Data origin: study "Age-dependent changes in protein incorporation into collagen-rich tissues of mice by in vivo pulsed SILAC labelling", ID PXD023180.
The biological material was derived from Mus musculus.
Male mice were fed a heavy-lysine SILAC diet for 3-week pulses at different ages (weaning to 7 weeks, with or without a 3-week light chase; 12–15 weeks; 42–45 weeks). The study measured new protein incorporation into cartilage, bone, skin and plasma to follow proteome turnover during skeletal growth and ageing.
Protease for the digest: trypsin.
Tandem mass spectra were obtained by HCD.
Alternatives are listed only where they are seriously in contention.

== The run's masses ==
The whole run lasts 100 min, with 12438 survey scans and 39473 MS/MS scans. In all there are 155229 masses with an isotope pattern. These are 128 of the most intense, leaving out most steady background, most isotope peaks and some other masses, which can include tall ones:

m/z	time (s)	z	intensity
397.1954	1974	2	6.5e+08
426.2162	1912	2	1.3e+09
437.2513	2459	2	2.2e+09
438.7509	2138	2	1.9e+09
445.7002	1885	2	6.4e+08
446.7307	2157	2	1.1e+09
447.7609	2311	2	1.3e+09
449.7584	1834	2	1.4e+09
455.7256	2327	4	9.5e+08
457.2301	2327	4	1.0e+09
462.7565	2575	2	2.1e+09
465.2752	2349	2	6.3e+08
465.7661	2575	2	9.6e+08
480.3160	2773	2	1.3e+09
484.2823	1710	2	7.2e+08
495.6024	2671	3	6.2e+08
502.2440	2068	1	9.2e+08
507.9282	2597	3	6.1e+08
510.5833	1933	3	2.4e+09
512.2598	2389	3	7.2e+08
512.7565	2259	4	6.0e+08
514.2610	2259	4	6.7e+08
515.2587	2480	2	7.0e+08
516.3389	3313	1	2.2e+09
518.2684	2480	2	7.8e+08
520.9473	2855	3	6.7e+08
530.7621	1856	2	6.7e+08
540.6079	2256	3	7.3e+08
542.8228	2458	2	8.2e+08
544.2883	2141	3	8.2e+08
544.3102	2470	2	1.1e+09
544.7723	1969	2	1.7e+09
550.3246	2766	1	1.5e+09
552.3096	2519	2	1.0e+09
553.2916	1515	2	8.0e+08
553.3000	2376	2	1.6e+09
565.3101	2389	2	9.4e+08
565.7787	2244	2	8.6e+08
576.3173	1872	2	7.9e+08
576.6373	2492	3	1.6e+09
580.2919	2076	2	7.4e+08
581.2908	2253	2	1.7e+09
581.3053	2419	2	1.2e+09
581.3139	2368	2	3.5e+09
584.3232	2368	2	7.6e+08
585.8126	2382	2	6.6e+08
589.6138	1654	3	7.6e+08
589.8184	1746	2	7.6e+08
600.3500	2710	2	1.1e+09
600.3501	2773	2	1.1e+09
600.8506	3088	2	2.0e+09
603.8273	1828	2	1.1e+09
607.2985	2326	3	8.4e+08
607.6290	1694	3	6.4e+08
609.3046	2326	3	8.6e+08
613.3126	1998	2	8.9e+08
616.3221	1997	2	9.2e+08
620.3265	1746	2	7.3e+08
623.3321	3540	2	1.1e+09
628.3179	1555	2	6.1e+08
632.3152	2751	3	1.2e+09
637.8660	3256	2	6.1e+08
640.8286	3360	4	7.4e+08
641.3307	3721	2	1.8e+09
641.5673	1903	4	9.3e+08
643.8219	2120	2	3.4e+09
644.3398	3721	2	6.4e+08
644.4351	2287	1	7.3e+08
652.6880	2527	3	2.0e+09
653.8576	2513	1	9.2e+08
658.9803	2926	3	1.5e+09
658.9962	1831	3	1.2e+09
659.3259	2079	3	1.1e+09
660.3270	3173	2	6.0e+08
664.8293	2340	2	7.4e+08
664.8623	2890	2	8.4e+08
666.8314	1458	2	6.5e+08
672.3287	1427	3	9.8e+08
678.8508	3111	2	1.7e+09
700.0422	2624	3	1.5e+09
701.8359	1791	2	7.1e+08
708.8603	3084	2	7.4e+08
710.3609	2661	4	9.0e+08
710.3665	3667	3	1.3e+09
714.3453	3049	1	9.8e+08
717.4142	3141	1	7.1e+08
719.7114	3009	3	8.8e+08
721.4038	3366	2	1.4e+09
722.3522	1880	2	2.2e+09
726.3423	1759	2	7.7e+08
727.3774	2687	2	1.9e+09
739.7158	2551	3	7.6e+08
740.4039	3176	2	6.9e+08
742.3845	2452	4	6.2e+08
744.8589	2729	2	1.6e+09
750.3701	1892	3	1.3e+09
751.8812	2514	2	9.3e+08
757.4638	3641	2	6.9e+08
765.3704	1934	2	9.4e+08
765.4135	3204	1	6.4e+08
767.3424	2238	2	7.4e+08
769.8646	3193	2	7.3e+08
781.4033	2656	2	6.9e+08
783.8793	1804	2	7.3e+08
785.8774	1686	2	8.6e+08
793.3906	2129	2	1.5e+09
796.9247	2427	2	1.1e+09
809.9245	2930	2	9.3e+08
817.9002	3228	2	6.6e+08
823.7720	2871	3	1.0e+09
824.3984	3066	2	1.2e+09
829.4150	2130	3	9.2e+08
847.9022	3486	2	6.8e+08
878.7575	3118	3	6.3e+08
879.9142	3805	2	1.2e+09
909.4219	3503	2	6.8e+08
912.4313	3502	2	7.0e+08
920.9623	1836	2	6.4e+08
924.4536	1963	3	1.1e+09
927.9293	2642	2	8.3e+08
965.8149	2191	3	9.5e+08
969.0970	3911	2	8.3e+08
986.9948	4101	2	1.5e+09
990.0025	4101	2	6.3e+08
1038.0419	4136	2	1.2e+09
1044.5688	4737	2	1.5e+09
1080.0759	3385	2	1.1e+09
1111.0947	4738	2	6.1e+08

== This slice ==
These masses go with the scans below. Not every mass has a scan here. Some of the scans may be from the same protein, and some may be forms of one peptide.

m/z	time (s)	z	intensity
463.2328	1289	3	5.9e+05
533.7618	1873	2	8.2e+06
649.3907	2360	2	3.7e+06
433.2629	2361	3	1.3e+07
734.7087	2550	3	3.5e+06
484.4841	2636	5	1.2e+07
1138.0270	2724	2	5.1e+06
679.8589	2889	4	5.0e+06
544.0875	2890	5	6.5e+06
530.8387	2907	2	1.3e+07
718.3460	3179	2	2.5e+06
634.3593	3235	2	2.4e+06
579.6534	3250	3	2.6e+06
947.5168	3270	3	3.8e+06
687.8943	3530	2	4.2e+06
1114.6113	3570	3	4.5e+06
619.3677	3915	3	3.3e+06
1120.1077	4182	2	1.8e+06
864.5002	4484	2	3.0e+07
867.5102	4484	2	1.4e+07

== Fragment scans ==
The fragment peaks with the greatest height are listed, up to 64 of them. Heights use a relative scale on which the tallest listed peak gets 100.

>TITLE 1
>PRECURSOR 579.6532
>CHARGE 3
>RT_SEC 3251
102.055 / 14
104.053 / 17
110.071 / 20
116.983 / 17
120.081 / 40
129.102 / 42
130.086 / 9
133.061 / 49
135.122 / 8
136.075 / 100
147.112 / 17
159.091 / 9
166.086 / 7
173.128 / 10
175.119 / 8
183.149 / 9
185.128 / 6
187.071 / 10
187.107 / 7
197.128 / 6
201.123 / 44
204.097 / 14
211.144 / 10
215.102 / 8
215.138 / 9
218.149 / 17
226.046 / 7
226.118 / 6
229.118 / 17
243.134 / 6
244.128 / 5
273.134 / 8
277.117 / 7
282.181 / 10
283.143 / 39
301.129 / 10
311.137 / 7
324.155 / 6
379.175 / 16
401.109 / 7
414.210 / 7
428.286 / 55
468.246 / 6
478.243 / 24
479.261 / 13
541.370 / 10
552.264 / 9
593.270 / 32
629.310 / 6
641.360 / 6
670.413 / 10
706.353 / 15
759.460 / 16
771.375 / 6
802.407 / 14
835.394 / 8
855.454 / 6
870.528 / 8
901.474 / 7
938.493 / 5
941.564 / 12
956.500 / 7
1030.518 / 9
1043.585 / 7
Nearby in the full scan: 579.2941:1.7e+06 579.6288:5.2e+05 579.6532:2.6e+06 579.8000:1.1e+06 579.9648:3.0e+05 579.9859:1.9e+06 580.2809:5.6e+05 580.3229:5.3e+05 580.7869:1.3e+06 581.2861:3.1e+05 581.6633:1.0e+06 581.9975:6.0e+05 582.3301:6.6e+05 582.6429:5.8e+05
Likeliest peptide: YFEDKIASLEIPLAK
Est. probability: 0.99
From: Titin (Ttn, A2ASS6)
Peak identities: 147.112 [y1], 218.149 [y2], 428.286 [y4], 541.370 [y5], 670.413 [y6], 870.528 [y8], 941.564 [y9], 311.137 [b2], 129.102 [y1-H2O], 130.086 [y1-NH3], 201.123 [y2-NH3], 283.143 [a2], 282.181 [int PLA], 102.055 [imm(E)], 120.081 [imm(F)], 136.075 [imm(Y)]

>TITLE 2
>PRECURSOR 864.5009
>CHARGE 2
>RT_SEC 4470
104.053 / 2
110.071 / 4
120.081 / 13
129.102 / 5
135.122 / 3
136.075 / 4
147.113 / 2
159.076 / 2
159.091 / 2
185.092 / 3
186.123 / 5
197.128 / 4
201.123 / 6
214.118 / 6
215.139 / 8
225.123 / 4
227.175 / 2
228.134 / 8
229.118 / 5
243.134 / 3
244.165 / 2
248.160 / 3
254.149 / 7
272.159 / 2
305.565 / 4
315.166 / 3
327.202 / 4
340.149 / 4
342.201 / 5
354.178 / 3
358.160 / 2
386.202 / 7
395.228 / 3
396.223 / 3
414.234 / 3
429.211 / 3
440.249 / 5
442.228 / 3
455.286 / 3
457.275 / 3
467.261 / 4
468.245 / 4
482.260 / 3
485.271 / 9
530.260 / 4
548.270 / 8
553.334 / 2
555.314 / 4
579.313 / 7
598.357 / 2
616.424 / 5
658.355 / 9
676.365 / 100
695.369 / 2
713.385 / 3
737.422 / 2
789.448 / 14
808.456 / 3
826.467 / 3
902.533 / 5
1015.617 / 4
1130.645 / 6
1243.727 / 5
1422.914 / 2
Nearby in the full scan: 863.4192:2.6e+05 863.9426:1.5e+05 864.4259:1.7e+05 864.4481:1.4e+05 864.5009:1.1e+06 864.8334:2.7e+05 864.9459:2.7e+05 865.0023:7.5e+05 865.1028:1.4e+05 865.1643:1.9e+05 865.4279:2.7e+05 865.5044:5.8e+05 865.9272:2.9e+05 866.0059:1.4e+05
Likeliest peptide: ASINVLDLIIPPSFTK
Est. probability: 0.99
From: Titin (Ttn, A2ASS6)
Peak identities: 147.113 [y1], 248.160 [y2], 395.228 [y3], 482.260 [y4], 579.313 [y5], 676.365 [y6], 789.448 [y7], 902.533 [y8], 1015.617 [y9], 1130.645 [y10], 1243.727 [y11], 159.076 [b2], 272.159 [b3], 386.202 [b4], 485.271 [b5], 598.357 [b6], 713.385 [b7], 826.467 [b8], 129.102 [y1-H2O], 658.355 [y6-H2O], 254.149 [b3-H2O], 467.261 [b5-H2O], 468.245 [b5-NH3], 695.369 [b7-H2O], 808.456 [b8-H2O], 244.165 [a3], 457.275 [a5], 185.092 [int PS], 186.123 [int NV-CO], 201.123 [int SI], 214.118 [int NV], 227.175 [int LI], 228.134 [int IN], 229.118 [int LD], 315.166 [int SIN], 327.202 [int INV], 342.201 [int LDL], 414.234 [int SINV], 429.211 [int PPSF], 442.228 [int NVLD], 455.286 [int LDLI], 530.260 [int PPSFT], 120.081 [imm(F)]

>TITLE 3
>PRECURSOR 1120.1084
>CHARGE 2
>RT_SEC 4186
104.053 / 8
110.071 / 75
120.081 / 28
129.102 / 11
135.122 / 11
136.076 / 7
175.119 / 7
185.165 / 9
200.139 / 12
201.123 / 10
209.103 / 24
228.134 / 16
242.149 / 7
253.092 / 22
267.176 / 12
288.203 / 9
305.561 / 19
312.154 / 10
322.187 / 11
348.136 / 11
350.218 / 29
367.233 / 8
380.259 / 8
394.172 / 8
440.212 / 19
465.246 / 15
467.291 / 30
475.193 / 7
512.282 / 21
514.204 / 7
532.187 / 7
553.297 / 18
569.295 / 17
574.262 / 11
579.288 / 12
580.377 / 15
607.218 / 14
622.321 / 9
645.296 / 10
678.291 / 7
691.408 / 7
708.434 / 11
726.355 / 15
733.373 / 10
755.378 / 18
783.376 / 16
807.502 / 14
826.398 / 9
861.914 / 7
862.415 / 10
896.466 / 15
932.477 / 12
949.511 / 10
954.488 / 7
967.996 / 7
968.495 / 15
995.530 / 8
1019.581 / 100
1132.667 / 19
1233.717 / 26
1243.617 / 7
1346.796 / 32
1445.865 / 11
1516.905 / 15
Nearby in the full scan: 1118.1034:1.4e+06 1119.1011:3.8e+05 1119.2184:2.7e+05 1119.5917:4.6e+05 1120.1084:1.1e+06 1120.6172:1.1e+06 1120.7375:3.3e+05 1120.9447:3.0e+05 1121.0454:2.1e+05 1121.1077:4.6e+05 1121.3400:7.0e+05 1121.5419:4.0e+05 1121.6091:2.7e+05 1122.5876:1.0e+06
Likeliest peptide: MSFSNGVAVLTIPDVQISLGGK[Label:13C(6)]
Est. probability: 0.99
From: Titin (Ttn, A2ASS6)
Peak identities: 267.176 [y3], 380.259 [y4], 467.291 [y5], 580.377 [y6], 708.434 [y7], 807.502 [y8], 1019.581 [y10], 1132.667 [y11], 1233.717 [y12], 1346.796 [y13], 1445.865 [y14], 1516.905 [y15], 135.122 [y1-H2O], 691.408 [y7-NH3], 348.136 [b3-H2O], 607.218 [b6-NH3], 228.134 [int GVA], 312.154 [int PDV], 440.212 [int PDVQ], 553.297 [int PDVQI], 104.053 [imm(M)], 120.081 [imm(F)]

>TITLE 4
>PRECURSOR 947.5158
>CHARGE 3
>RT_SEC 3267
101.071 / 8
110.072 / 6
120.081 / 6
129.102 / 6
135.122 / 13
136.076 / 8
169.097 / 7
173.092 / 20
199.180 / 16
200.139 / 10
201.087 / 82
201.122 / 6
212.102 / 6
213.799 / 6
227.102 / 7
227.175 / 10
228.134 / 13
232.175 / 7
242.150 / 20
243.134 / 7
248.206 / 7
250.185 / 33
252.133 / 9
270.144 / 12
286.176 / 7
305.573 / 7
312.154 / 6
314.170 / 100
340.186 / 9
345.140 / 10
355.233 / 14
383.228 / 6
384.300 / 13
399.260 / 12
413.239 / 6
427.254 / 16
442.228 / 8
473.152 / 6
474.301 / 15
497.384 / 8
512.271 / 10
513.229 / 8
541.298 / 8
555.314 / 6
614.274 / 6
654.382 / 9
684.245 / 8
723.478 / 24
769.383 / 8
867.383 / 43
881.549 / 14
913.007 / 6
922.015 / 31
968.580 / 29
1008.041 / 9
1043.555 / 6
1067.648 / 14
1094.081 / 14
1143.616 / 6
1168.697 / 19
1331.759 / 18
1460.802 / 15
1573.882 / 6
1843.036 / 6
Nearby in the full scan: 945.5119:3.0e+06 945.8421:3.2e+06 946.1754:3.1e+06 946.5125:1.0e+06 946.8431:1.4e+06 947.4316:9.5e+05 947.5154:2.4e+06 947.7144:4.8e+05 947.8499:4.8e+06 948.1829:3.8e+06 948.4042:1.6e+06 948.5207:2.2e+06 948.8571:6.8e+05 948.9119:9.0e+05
Likeliest peptide: AELIQVTAGDPATLEYTVSGTPELK[Label:13C(6)]PK[Label:13C(6)]
Est. probability: 0.99
From: Titin (Ttn, A2ASS6)
Peak identities: 250.185 [y2], 384.300 [y3], 497.384 [y4], 723.478 [y6], 881.549 [y8], 968.580 [y9], 1067.648 [y10], 1168.697 [y11], 1331.759 [y12], 1460.802 [y13], 1573.882 [y14], 1843.036 [y17], 922.015 [y17 2+], 1008.041 [y19 2+], 1043.555 [y20 2+], 1094.081 [y21 2+], 1143.616 [y22 2+], 201.087 [b2], 314.170 [b3], 427.254 [b4], 555.314 [b5], 654.382 [b6], 135.122 [y1-H2O], 232.175 [y2-H2O], 913.007 [y17-H2O 2+], 173.092 [a2], 286.176 [a3], 399.260 [a4], 169.097 [int PA], 199.180 [int LI-CO], 200.139 [int QV-CO], 201.122 [int VT], 227.102 [int PE], 227.175 [int LI], 228.134 [int QV], 242.150 [int IQ], 243.134 [int EL], 248.206 [int LK[Label:13C(6)]], 252.133 [int PAT-H2O], 270.144 [int PAT], 340.186 [int PEL], 345.140 [int TAGD], 355.233 [int LIQ], 383.228 [int PATL], 474.301 [int PELK[Label:13C(6)]], 512.271 [int PATLE], 101.071 [imm(Q)], 136.076 [imm(Y)]

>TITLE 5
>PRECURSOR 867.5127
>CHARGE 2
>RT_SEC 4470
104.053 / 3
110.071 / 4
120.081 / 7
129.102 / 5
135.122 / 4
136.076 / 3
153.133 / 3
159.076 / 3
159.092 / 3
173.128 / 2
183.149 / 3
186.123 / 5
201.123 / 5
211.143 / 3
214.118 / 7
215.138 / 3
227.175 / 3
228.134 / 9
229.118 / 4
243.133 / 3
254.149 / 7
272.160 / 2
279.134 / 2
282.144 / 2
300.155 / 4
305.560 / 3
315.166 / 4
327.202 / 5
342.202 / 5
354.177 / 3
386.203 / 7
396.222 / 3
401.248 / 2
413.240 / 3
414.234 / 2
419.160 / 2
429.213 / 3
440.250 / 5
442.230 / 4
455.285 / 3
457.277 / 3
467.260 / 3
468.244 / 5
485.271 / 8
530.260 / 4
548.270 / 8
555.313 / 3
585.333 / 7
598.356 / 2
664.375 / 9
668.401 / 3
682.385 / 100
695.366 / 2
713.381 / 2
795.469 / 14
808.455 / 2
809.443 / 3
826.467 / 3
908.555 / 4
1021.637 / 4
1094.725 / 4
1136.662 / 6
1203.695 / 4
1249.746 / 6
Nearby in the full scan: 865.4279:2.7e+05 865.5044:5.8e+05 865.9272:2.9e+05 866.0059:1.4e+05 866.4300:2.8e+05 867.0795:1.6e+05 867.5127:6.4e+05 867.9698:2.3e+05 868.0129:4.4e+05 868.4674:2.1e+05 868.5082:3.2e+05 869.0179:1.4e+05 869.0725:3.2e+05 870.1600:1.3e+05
Compared with scan 2, the neutral mass is about 6.02 Da heavier. Recurring here: scan 2's b2, b3, b4, b5, b6, b7 and b8. Shifted by that mass: that scan's y1 to 153.133, y3 to 401.248, y5 to 585.333, y6 to 682.385, y7 to 795.469.
Likeliest peptide: ASINVLDLIIPPSFTK[Label:13C(6)]
Est. probability: 0.99
From: Titin (Ttn, A2ASS6)
Peak identities: 153.133 [y1], 401.248 [y3], 585.333 [y5], 682.385 [y6], 795.469 [y7], 908.555 [y8], 1021.637 [y9], 1136.662 [y10], 1249.746 [y11], 159.076 [b2], 272.160 [b3], 386.203 [b4], 485.271 [b5], 598.356 [b6], 713.381 [b7], 826.467 [b8], 135.122 [y1-H2O], 664.375 [y6-H2O], 254.149 [b3-H2O], 467.260 [b5-H2O], 468.244 [b5-NH3], 695.366 [b7-H2O], 808.455 [b8-H2O], 809.443 [b8-NH3], 457.277 [a5], 173.128 [int SI-CO], 183.149 [int IP-CO], 186.123 [int NV-CO], 201.123 [int SI], 211.143 [int IP], 214.118 [int NV], 227.175 [int LI], 228.134 [int IN], 229.118 [int LD], 282.144 [int PPS], 315.166 [int SIN], 327.202 [int INV], 342.202 [int LDL], 414.234 [int SINV], 429.213 [int PPSF], 442.230 [int NVLD], 455.285 [int LDLI], 530.260 [int PPSFT], 120.081 [imm(F)]

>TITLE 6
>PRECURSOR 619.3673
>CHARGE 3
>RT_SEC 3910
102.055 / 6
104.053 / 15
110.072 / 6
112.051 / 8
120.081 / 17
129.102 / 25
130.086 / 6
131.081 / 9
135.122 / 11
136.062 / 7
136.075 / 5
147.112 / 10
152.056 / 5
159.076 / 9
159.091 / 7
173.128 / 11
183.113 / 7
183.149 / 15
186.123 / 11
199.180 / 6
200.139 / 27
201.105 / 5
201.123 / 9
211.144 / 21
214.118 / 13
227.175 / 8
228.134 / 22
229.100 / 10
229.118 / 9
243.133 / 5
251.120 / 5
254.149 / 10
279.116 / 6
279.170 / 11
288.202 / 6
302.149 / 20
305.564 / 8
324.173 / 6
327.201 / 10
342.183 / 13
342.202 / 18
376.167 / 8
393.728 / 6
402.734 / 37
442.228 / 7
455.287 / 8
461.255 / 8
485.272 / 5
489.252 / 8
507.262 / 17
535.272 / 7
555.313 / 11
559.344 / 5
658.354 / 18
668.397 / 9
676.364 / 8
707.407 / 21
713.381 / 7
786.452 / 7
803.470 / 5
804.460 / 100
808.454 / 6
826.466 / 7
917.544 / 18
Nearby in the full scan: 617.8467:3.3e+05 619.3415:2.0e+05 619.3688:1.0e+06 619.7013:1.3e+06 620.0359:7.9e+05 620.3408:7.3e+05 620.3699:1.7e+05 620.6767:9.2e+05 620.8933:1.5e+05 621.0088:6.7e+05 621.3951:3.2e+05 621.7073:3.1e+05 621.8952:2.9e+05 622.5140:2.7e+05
Relative to scan 2, the neutral mass is about 128.09 Da heavier. Recurring here: scan 2's b2, b5, b7, b8 and y1. Moved by the same mass: that scan's y5 to 707.407 (y6 here), y6 to 804.460 (y7 here), y7 to 917.544 (y8 here).
Likeliest peptide: ASINVLDLIIPPSFTKK
Est. probability: 0.99
From: Titin (Ttn, A2ASS6)
Peak identities: 147.112 [y1], 707.407 [y6], 804.460 [y7], 402.734 [y7 2+], 917.544 [y8], 159.076 [b2], 485.272 [b5], 713.381 [b7], 826.466 [b8], 129.102 [y1-H2O], 130.086 [y1-NH3], 786.452 [y7-H2O], 393.728 [y7-H2O 2+], 254.149 [b3-H2O], 808.454 [b8-H2O], 131.081 [a2], 327.201 [int INV], 342.202 [int LDL], 442.228 [int NVLD], 455.287 [int LDLI], 658.354 [int PPSFTK], 120.081 [imm(F)]

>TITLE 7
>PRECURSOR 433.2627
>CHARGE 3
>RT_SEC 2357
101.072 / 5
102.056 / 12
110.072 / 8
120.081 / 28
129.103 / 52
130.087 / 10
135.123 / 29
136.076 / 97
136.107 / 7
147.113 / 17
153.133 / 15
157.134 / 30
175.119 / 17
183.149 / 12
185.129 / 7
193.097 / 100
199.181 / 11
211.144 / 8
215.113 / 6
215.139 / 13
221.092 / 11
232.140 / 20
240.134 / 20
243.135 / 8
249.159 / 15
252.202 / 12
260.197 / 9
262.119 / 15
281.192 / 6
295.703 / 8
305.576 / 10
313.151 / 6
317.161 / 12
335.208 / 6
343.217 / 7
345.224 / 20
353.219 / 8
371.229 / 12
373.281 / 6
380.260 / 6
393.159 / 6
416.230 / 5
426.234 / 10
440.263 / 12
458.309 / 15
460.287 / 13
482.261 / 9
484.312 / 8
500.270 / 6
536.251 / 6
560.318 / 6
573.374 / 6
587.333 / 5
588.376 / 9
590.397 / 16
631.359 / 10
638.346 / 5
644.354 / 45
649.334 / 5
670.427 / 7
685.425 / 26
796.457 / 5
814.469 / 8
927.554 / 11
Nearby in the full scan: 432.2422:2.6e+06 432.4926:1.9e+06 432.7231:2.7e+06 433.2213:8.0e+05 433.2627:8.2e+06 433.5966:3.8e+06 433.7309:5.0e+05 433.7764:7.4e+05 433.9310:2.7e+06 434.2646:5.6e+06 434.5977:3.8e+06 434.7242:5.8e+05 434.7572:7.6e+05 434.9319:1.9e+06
Likeliest peptide: IEKLEPSQLLK
Est. probability: 0.99
From: Titin (Ttn, A2ASS6)
Peak identities: 147.113 [y1], 260.197 [y2], 373.281 [y3], 588.376 [y5], 685.425 [y6], 343.217 [y6 2+], 814.469 [y7], 927.554 [y8], 243.135 [b2], 371.229 [b3], 484.312 [b4], 129.103 [y1-H2O], 130.087 [y1-NH3], 796.457 [y7-H2O], 353.219 [b3-H2O], 215.139 [a2], 101.072 [imm(Q)], 102.056 [imm(E)]

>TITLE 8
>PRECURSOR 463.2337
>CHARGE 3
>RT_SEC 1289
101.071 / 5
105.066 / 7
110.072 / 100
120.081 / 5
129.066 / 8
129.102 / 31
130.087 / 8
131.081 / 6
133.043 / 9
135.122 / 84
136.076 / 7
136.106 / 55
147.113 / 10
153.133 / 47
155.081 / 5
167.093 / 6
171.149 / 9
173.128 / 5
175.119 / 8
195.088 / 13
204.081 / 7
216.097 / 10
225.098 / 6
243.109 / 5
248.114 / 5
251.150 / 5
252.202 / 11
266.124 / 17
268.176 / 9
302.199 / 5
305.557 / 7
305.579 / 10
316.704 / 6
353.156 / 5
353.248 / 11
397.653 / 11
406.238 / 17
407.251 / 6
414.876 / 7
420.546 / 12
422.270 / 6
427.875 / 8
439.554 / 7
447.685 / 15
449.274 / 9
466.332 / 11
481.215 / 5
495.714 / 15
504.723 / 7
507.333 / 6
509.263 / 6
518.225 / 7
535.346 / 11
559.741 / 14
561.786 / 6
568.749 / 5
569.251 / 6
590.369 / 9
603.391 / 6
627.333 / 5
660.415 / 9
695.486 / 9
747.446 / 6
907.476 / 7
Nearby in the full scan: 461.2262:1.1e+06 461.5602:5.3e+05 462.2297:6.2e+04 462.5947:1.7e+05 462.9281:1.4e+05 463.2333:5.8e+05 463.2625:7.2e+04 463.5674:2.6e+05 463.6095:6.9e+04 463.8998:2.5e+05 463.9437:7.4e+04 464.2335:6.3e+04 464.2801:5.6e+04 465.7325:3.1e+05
Likeliest peptide: AGHSQC[Carbamidomethyl]SGHLTVK[Label:13C(6)]
Est. probability: 0.99
From: Titin (Ttn, A2ASS6)
Peak identities: 153.133 [y1], 252.202 [y2], 353.248 [y3], 466.332 [y4], 603.391 [y5], 302.199 [y5 2+], 660.415 [y6], 747.446 [y7], 907.476 [y8], 561.786 [y10 2+], 420.546 [y11 3+], 439.554 [y12 3+], 129.066 [b2], 266.124 [b3], 353.156 [b4], 481.215 [b5], 518.225 [b10 2+], 568.749 [b11 2+], 135.122 [y1-H2O], 136.106 [y1-NH3], 509.263 [y9-H2O 2+], 248.114 [b3-H2O], 559.741 [b11-H2O 2+], 101.071 [a2], 167.093 [int GH-CO], 195.088 [int GH], 216.097 [int SQ], 225.098 [int HS], 251.150 [int HL], 110.072 [imm(H)], 133.043 [imm(C(cam))], 569.251 [b11 2+ iso1]

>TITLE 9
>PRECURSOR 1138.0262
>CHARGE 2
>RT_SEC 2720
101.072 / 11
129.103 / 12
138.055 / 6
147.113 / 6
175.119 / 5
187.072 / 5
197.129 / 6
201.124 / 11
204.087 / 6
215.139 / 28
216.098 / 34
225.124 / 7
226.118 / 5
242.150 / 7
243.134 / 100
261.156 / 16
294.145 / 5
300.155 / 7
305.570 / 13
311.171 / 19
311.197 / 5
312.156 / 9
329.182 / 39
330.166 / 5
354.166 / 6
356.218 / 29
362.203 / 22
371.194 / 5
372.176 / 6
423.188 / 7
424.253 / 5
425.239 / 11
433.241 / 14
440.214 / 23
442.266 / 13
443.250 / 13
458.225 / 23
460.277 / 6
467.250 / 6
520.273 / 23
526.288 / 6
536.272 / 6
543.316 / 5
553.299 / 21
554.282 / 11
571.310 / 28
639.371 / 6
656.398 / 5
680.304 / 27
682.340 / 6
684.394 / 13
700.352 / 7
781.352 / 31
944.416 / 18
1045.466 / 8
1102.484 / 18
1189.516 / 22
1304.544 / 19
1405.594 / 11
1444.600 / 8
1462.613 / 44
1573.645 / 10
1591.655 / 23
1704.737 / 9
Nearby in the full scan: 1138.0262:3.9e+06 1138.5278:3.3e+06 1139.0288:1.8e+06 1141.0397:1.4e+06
Likeliest peptide: LEISQLEGTDSGTYTC[Carbamidomethyl]SATNK
Est. probability: 0.99
From: Titin (Ttn, A2ASS6)
Peak identities: 147.113 [y1], 261.156 [y2], 362.203 [y3], 433.241 [y4], 520.273 [y5], 680.304 [y6], 781.352 [y7], 944.416 [y8], 1045.466 [y9], 1102.484 [y10], 1189.516 [y11], 1304.544 [y12], 1405.594 [y13], 1462.613 [y14], 1591.655 [y15], 1704.737 [y16], 243.134 [b2], 356.218 [b3], 443.250 [b4], 571.310 [b5], 684.394 [b6], 129.103 [y1-H2O], 1444.600 [y14-H2O], 1573.645 [y15-H2O], 225.124 [b2-H2O], 425.239 [b4-H2O], 553.299 [b5-H2O], 554.282 [b5-NH3], 215.139 [a2], 543.316 [a5], 656.398 [a6], 187.072 [int EG], 201.124 [int IS], 216.098 [int SQ], 242.150 [int QL], 300.155 [int LEG], 311.171 [int ISQ-H2O], 312.156 [int EIS-H2O], 329.182 [int ISQ], 330.166 [int EIS], 371.194 [int QLE], 423.188 [int GTYT], 442.266 [int ISQL], 458.225 [int EISQ], 101.072 [imm(Q)]

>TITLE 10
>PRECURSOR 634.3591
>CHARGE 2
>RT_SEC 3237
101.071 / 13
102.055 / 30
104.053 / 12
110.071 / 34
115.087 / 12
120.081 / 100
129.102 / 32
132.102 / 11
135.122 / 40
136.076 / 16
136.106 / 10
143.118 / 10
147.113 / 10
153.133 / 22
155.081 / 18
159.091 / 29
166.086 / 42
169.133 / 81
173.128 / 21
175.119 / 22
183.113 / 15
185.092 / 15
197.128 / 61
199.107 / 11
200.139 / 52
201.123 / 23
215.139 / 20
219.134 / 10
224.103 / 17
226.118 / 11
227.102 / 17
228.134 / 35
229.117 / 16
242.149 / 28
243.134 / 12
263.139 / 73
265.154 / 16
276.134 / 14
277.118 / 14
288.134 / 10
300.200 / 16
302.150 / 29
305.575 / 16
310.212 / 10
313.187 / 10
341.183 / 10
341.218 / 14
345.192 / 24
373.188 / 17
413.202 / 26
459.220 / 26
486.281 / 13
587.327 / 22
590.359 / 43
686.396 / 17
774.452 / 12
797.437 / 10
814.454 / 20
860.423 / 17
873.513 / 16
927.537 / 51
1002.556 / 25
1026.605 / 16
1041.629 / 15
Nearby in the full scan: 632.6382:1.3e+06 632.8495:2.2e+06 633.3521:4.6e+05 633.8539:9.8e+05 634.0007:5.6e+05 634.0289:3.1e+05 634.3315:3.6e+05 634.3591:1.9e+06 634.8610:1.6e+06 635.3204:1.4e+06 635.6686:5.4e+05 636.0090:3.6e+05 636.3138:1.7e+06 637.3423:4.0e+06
Likeliest peptide: GSPVIQVTWFK[Label:13C(6)]
Est. probability: 0.99
From: Titin (Ttn, A2ASS6)
Peak identities: 153.133 [y1], 300.200 [y2], 486.281 [y3], 587.327 [y4], 686.396 [y5], 814.454 [y6], 927.537 [y7], 1026.605 [y8], 341.183 [b4], 135.122 [y1-H2O], 136.106 [y1-NH3], 224.103 [b3-H2O], 313.187 [a4], 310.212 [int PVI], 341.218 [int VIQ], 101.071 [imm(Q)], 120.081 [imm(F)], 159.091 [imm(W)]

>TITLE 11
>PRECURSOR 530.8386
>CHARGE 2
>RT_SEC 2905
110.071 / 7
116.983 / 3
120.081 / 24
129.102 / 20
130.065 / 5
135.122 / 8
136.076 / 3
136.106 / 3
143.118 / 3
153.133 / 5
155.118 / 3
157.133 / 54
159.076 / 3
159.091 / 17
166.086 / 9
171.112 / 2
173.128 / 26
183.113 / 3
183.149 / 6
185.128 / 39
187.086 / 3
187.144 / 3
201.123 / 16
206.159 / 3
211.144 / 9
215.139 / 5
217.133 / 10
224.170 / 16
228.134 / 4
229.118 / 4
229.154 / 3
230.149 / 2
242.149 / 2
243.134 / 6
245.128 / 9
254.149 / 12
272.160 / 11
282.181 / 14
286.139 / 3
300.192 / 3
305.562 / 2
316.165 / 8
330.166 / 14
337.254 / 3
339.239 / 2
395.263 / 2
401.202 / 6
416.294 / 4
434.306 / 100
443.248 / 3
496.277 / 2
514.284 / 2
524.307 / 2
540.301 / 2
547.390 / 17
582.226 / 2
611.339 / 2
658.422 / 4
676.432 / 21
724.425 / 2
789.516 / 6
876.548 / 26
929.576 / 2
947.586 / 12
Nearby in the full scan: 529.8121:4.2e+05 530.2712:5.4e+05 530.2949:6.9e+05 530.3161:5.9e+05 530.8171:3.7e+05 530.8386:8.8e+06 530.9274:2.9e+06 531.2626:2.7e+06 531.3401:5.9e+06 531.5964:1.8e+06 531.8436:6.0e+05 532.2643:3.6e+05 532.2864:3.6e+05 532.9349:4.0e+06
Likeliest peptide: IASLEIPLAK[Label:13C(6)]
Est. probability: 0.99
From: Titin (Ttn, A2ASS6)
Peak identities: 153.133 [y1], 224.170 [y2], 337.254 [y3], 434.306 [y4], 547.390 [y5], 676.432 [y6], 789.516 [y7], 395.263 [y7 2+], 876.548 [y8], 947.586 [y9], 185.128 [b2], 272.160 [b3], 514.284 [b5], 724.425 [b7], 135.122 [y1-H2O], 136.106 [y1-NH3], 206.159 [y2-H2O], 416.294 [y4-H2O], 658.422 [y6-H2O], 929.576 [y9-H2O], 254.149 [b3-H2O], 496.277 [b5-H2O], 157.133 [a2], 159.076 [int AS], 173.128 [int SL-CO], 183.113 [int SL-H2O], 183.149 [int IP-CO], 201.123 [int SL], 211.144 [int IP], 215.139 [int LE-CO], 243.134 [int LE], 282.181 [int PLA], 330.166 [int SLE], 401.202 [int ASLE], 443.248 [int SLEI]

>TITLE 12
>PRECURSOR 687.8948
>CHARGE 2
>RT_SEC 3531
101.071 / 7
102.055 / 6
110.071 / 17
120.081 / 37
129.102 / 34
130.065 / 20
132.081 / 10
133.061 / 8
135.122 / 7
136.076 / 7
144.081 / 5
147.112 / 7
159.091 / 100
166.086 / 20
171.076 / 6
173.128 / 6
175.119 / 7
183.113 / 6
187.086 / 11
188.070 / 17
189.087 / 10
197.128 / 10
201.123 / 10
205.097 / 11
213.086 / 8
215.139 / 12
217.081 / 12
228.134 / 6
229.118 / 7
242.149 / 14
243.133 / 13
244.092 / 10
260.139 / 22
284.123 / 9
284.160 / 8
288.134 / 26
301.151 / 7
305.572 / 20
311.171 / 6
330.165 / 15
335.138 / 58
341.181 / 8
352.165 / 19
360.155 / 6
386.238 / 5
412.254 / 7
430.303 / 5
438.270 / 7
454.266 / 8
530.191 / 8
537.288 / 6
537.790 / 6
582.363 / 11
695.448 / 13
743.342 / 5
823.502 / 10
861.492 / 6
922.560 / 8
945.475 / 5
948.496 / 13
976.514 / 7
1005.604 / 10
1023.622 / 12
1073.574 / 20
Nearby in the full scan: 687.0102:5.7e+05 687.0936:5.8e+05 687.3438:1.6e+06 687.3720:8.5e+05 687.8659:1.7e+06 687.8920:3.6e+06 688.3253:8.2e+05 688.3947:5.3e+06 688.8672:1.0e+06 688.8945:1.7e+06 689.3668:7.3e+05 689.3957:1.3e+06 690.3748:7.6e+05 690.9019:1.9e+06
Likeliest peptide: LKGSPVIQVTWF
Est. probability: 0.99
From: Titin (Ttn, A2ASS6)
Peak identities: 166.086 [y1], 352.165 [y2], 386.238 [b4], 582.363 [b6], 695.448 [b7], 823.502 [b8], 412.254 [b8 2+], 922.560 [b9], 1023.622 [b10], 1005.604 [b10-H2O], 284.160 [int SPV], 341.181 [int GSPV], 438.270 [int PVIQ], 101.071 [imm(Q)], 120.081 [imm(F)], 159.091 [imm(W)]

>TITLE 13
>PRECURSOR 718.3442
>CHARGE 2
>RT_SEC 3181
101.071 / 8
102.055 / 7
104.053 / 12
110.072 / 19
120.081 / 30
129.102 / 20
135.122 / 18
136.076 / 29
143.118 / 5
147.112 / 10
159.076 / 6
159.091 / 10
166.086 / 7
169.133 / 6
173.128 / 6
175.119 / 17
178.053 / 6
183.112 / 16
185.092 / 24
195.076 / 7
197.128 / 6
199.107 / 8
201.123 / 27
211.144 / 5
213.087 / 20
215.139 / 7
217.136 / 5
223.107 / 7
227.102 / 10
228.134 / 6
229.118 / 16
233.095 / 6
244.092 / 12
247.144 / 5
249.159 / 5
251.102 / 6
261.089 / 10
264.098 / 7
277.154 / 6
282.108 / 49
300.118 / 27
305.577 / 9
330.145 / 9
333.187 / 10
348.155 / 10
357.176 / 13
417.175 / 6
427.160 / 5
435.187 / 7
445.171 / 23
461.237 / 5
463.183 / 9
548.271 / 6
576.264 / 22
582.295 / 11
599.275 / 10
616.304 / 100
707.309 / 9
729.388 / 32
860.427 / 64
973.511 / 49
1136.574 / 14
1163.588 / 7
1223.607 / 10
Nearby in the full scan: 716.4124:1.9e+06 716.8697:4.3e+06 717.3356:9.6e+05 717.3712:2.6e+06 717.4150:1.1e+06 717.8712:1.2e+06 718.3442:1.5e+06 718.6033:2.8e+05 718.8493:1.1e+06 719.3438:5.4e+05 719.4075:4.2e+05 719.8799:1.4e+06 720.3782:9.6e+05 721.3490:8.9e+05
Likeliest peptide: DPSYLMLPGESAR
Est. probability: 0.99
From: Titin (Ttn, A2ASS6)
Peak identities: 175.119 [y1], 333.187 [y3], 616.304 [y6], 729.388 [y7], 860.427 [y8], 973.511 [y9], 1136.574 [y10], 1223.607 [y11], 213.087 [b2], 300.118 [b3], 463.183 [b4], 576.264 [b5], 707.309 [b6], 599.275 [y6-NH3], 195.076 [b2-H2O], 282.108 [b3-H2O], 445.171 [b4-H2O], 185.092 [a2], 435.187 [a4], 548.271 [a5], 159.076 [int SA], 211.144 [int LP], 223.107 [int SY-CO], 249.159 [int YL-CO], 251.102 [int SY], 277.154 [int YL], 330.145 [int PSY-H2O], 348.155 [int PSY], 461.237 [int PSYL], 102.055 [imm(E)], 104.053 [imm(M)], 136.076 [imm(Y)]

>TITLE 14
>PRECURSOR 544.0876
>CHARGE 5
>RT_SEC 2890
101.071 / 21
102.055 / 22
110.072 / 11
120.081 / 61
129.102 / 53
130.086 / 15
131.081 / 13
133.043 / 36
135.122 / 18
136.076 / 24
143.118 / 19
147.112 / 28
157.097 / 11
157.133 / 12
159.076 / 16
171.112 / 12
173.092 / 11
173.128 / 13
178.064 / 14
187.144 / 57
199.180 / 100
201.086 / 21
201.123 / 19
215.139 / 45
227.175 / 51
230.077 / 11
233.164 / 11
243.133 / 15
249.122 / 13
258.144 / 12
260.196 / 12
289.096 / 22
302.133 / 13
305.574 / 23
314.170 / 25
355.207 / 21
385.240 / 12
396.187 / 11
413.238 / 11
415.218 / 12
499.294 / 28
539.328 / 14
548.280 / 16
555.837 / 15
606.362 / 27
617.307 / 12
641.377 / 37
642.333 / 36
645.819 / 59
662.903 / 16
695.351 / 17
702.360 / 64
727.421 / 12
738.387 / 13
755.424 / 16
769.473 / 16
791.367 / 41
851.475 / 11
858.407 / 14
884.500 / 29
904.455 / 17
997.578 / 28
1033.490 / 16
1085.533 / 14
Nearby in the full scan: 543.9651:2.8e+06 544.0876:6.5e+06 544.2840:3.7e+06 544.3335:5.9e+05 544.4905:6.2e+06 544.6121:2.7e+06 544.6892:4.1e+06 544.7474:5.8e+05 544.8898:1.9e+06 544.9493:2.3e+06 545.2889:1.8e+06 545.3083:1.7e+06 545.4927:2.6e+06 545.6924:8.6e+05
Likeliest peptide: ASNKFGADIC[Carbamidomethyl]QAELTIIDKPHFIK
Est. probability: 0.99
From: Titin (Ttn, A2ASS6)
Peak identities: 147.112 [y1], 260.196 [y2], 641.377 [y5], 769.473 [y6], 385.240 [y6 2+], 884.500 [y7], 997.578 [y8], 499.294 [y8 2+], 555.837 [y9 2+], 606.362 [y10 2+], 662.903 [y11 2+], 727.421 [y12 2+], 159.076 [b2], 548.280 [b5], 791.367 [b8], 396.187 [b8 2+], 904.455 [b9], 129.102 [y1-H2O], 130.086 [y1-NH3], 131.081 [a2], 314.170 [int AEL], 415.218 [int AELT], 101.071 [imm(Q)], 102.055 [imm(E)], 110.072 [imm(H)], 120.081 [imm(F)], 133.043 [imm(C(cam))]

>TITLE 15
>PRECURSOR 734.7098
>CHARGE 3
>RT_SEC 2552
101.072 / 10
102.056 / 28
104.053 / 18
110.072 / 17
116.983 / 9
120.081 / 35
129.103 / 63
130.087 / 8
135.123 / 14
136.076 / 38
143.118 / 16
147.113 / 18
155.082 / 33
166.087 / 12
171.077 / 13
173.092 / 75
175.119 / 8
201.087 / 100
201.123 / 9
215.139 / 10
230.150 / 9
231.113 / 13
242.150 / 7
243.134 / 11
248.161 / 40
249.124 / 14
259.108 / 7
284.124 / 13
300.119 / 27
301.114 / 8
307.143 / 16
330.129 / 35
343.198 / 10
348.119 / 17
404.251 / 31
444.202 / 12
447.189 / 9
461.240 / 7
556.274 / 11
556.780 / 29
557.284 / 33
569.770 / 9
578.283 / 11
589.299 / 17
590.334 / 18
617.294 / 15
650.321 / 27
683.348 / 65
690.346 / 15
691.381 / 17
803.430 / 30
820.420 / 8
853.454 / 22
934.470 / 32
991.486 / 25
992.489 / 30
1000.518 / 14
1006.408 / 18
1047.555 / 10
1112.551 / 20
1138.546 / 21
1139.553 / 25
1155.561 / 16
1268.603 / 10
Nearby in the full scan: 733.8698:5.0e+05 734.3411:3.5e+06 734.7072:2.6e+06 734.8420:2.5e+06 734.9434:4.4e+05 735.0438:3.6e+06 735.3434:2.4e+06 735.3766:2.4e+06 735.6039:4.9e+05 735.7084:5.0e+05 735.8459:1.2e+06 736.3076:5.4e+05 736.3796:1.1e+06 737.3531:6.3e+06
Likeliest peptide: KVDPSYLMLPGESAR[Deamidated]LHC[Carbamidomethyl]K
Est. probability: 0.85
From: Titin (Ttn, A2ASS6)
Peak identities: 147.113 [y1], 307.143 [y2], 444.202 [y3], 557.284 [y4], 1155.561 [y10], 578.283 [y10 2+], 343.198 [b3], 690.346 [b6], 803.430 [b7], 934.470 [b8], 1047.555 [b9], 129.103 [y1-H2O], 130.087 [y1-NH3], 569.770 [y10-NH3 2+], 284.124 [int PGE], 300.119 [int DPS], 461.240 [int PSYL], 102.056 [imm(E)], 104.053 [imm(M)], 110.072 [imm(H)], 136.076 [imm(Y)]

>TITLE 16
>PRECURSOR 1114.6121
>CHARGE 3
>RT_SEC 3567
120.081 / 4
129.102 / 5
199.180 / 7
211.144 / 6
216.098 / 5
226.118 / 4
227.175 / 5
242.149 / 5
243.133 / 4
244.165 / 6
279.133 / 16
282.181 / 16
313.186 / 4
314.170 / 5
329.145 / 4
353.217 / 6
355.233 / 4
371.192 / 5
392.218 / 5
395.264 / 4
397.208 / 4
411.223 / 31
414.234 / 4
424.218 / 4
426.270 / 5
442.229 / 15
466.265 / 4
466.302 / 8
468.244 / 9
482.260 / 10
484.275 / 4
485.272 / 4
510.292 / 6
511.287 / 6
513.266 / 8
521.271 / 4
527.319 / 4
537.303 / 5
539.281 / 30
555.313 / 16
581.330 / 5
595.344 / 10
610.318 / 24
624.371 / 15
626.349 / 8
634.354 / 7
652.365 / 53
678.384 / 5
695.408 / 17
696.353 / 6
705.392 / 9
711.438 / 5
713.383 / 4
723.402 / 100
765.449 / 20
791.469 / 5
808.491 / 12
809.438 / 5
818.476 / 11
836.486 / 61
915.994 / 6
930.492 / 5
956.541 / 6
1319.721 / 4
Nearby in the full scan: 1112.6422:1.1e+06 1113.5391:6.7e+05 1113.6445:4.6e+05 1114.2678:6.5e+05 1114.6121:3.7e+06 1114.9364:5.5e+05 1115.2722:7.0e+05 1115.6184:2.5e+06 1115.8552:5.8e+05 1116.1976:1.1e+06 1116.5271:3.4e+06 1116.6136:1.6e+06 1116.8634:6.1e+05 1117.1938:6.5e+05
Likeliest peptide: IIERAELIQVTAGDPATLEYTVSGTPELKPK isolated at M+2
Est. probability: 0.60
From: Titin (Ttn, A2ASS6), if the peptide is right
Peak identities: 244.165 [y2], 711.438 [y6], 956.541 [y9], 1319.721 [y12], 915.994 [y17 2+], 227.175 [b2], 129.102 [y1-H2O], 355.233 [y3-NH3], 199.180 [a2]

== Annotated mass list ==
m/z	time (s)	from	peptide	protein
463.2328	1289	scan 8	AGHSQC[Carbamidomethyl]SGHLTVK[Label:13C(6)]	Ttn
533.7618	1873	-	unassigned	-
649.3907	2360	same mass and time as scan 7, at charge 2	IEKLEPSQLLK	Ttn
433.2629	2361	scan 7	IEKLEPSQLLK	Ttn
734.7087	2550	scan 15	KVDPSYLMLPGESAR[Deamidated]LHC[Carbamidomethyl]K	Ttn
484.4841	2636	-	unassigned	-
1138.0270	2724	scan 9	LEISQLEGTDSGTYTC[Carbamidomethyl]SATNK	Ttn
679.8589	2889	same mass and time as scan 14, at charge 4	ASNKFGADIC[Carbamidomethyl]QAELTIIDKPHFIK	Ttn
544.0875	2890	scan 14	ASNKFGADIC[Carbamidomethyl]QAELTIIDKPHFIK	Ttn
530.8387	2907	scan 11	IASLEIPLAK[Label:13C(6)]	Ttn
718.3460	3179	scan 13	DPSYLMLPGESAR	Ttn
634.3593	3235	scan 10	GSPVIQVTWFK[Label:13C(6)]	Ttn
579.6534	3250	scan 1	YFEDKIASLEIPLAK	Ttn
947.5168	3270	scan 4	AELIQVTAGDPATLEYTVSGTPELK[Label:13C(6)]PK[Label:13C(6)]	Ttn
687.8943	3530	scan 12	LKGSPVIQVTWF	Ttn
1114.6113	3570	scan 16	IIERAELIQVTAGDPATLEYTVSGTPELKPK isolated at M+2 (uncertain)	Ttn, if the peptide is right
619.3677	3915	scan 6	ASINVLDLIIPPSFTKK	Ttn
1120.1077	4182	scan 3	MSFSNGVAVLTIPDVQISLGGK[Label:13C(6)]	Ttn
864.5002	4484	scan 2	ASINVLDLIIPPSFTK	Ttn
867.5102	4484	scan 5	ASINVLDLIIPPSFTK[Label:13C(6)]	Ttn

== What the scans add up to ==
- Scans 1, 2, 3, 4, 5, 6, 7, 8, 9, 10, 11, 12, 13, 14 and 15: 14 peptides of Titin (Ttn, A2ASS6). These scans cover residues 4513-4536, 4581-4595, 4630-4661, 4860-4881, 4911-4937, 5190-5200, 5552-5568 and 5620-5653 of its 35213 residues. Scan 16 may belong here too.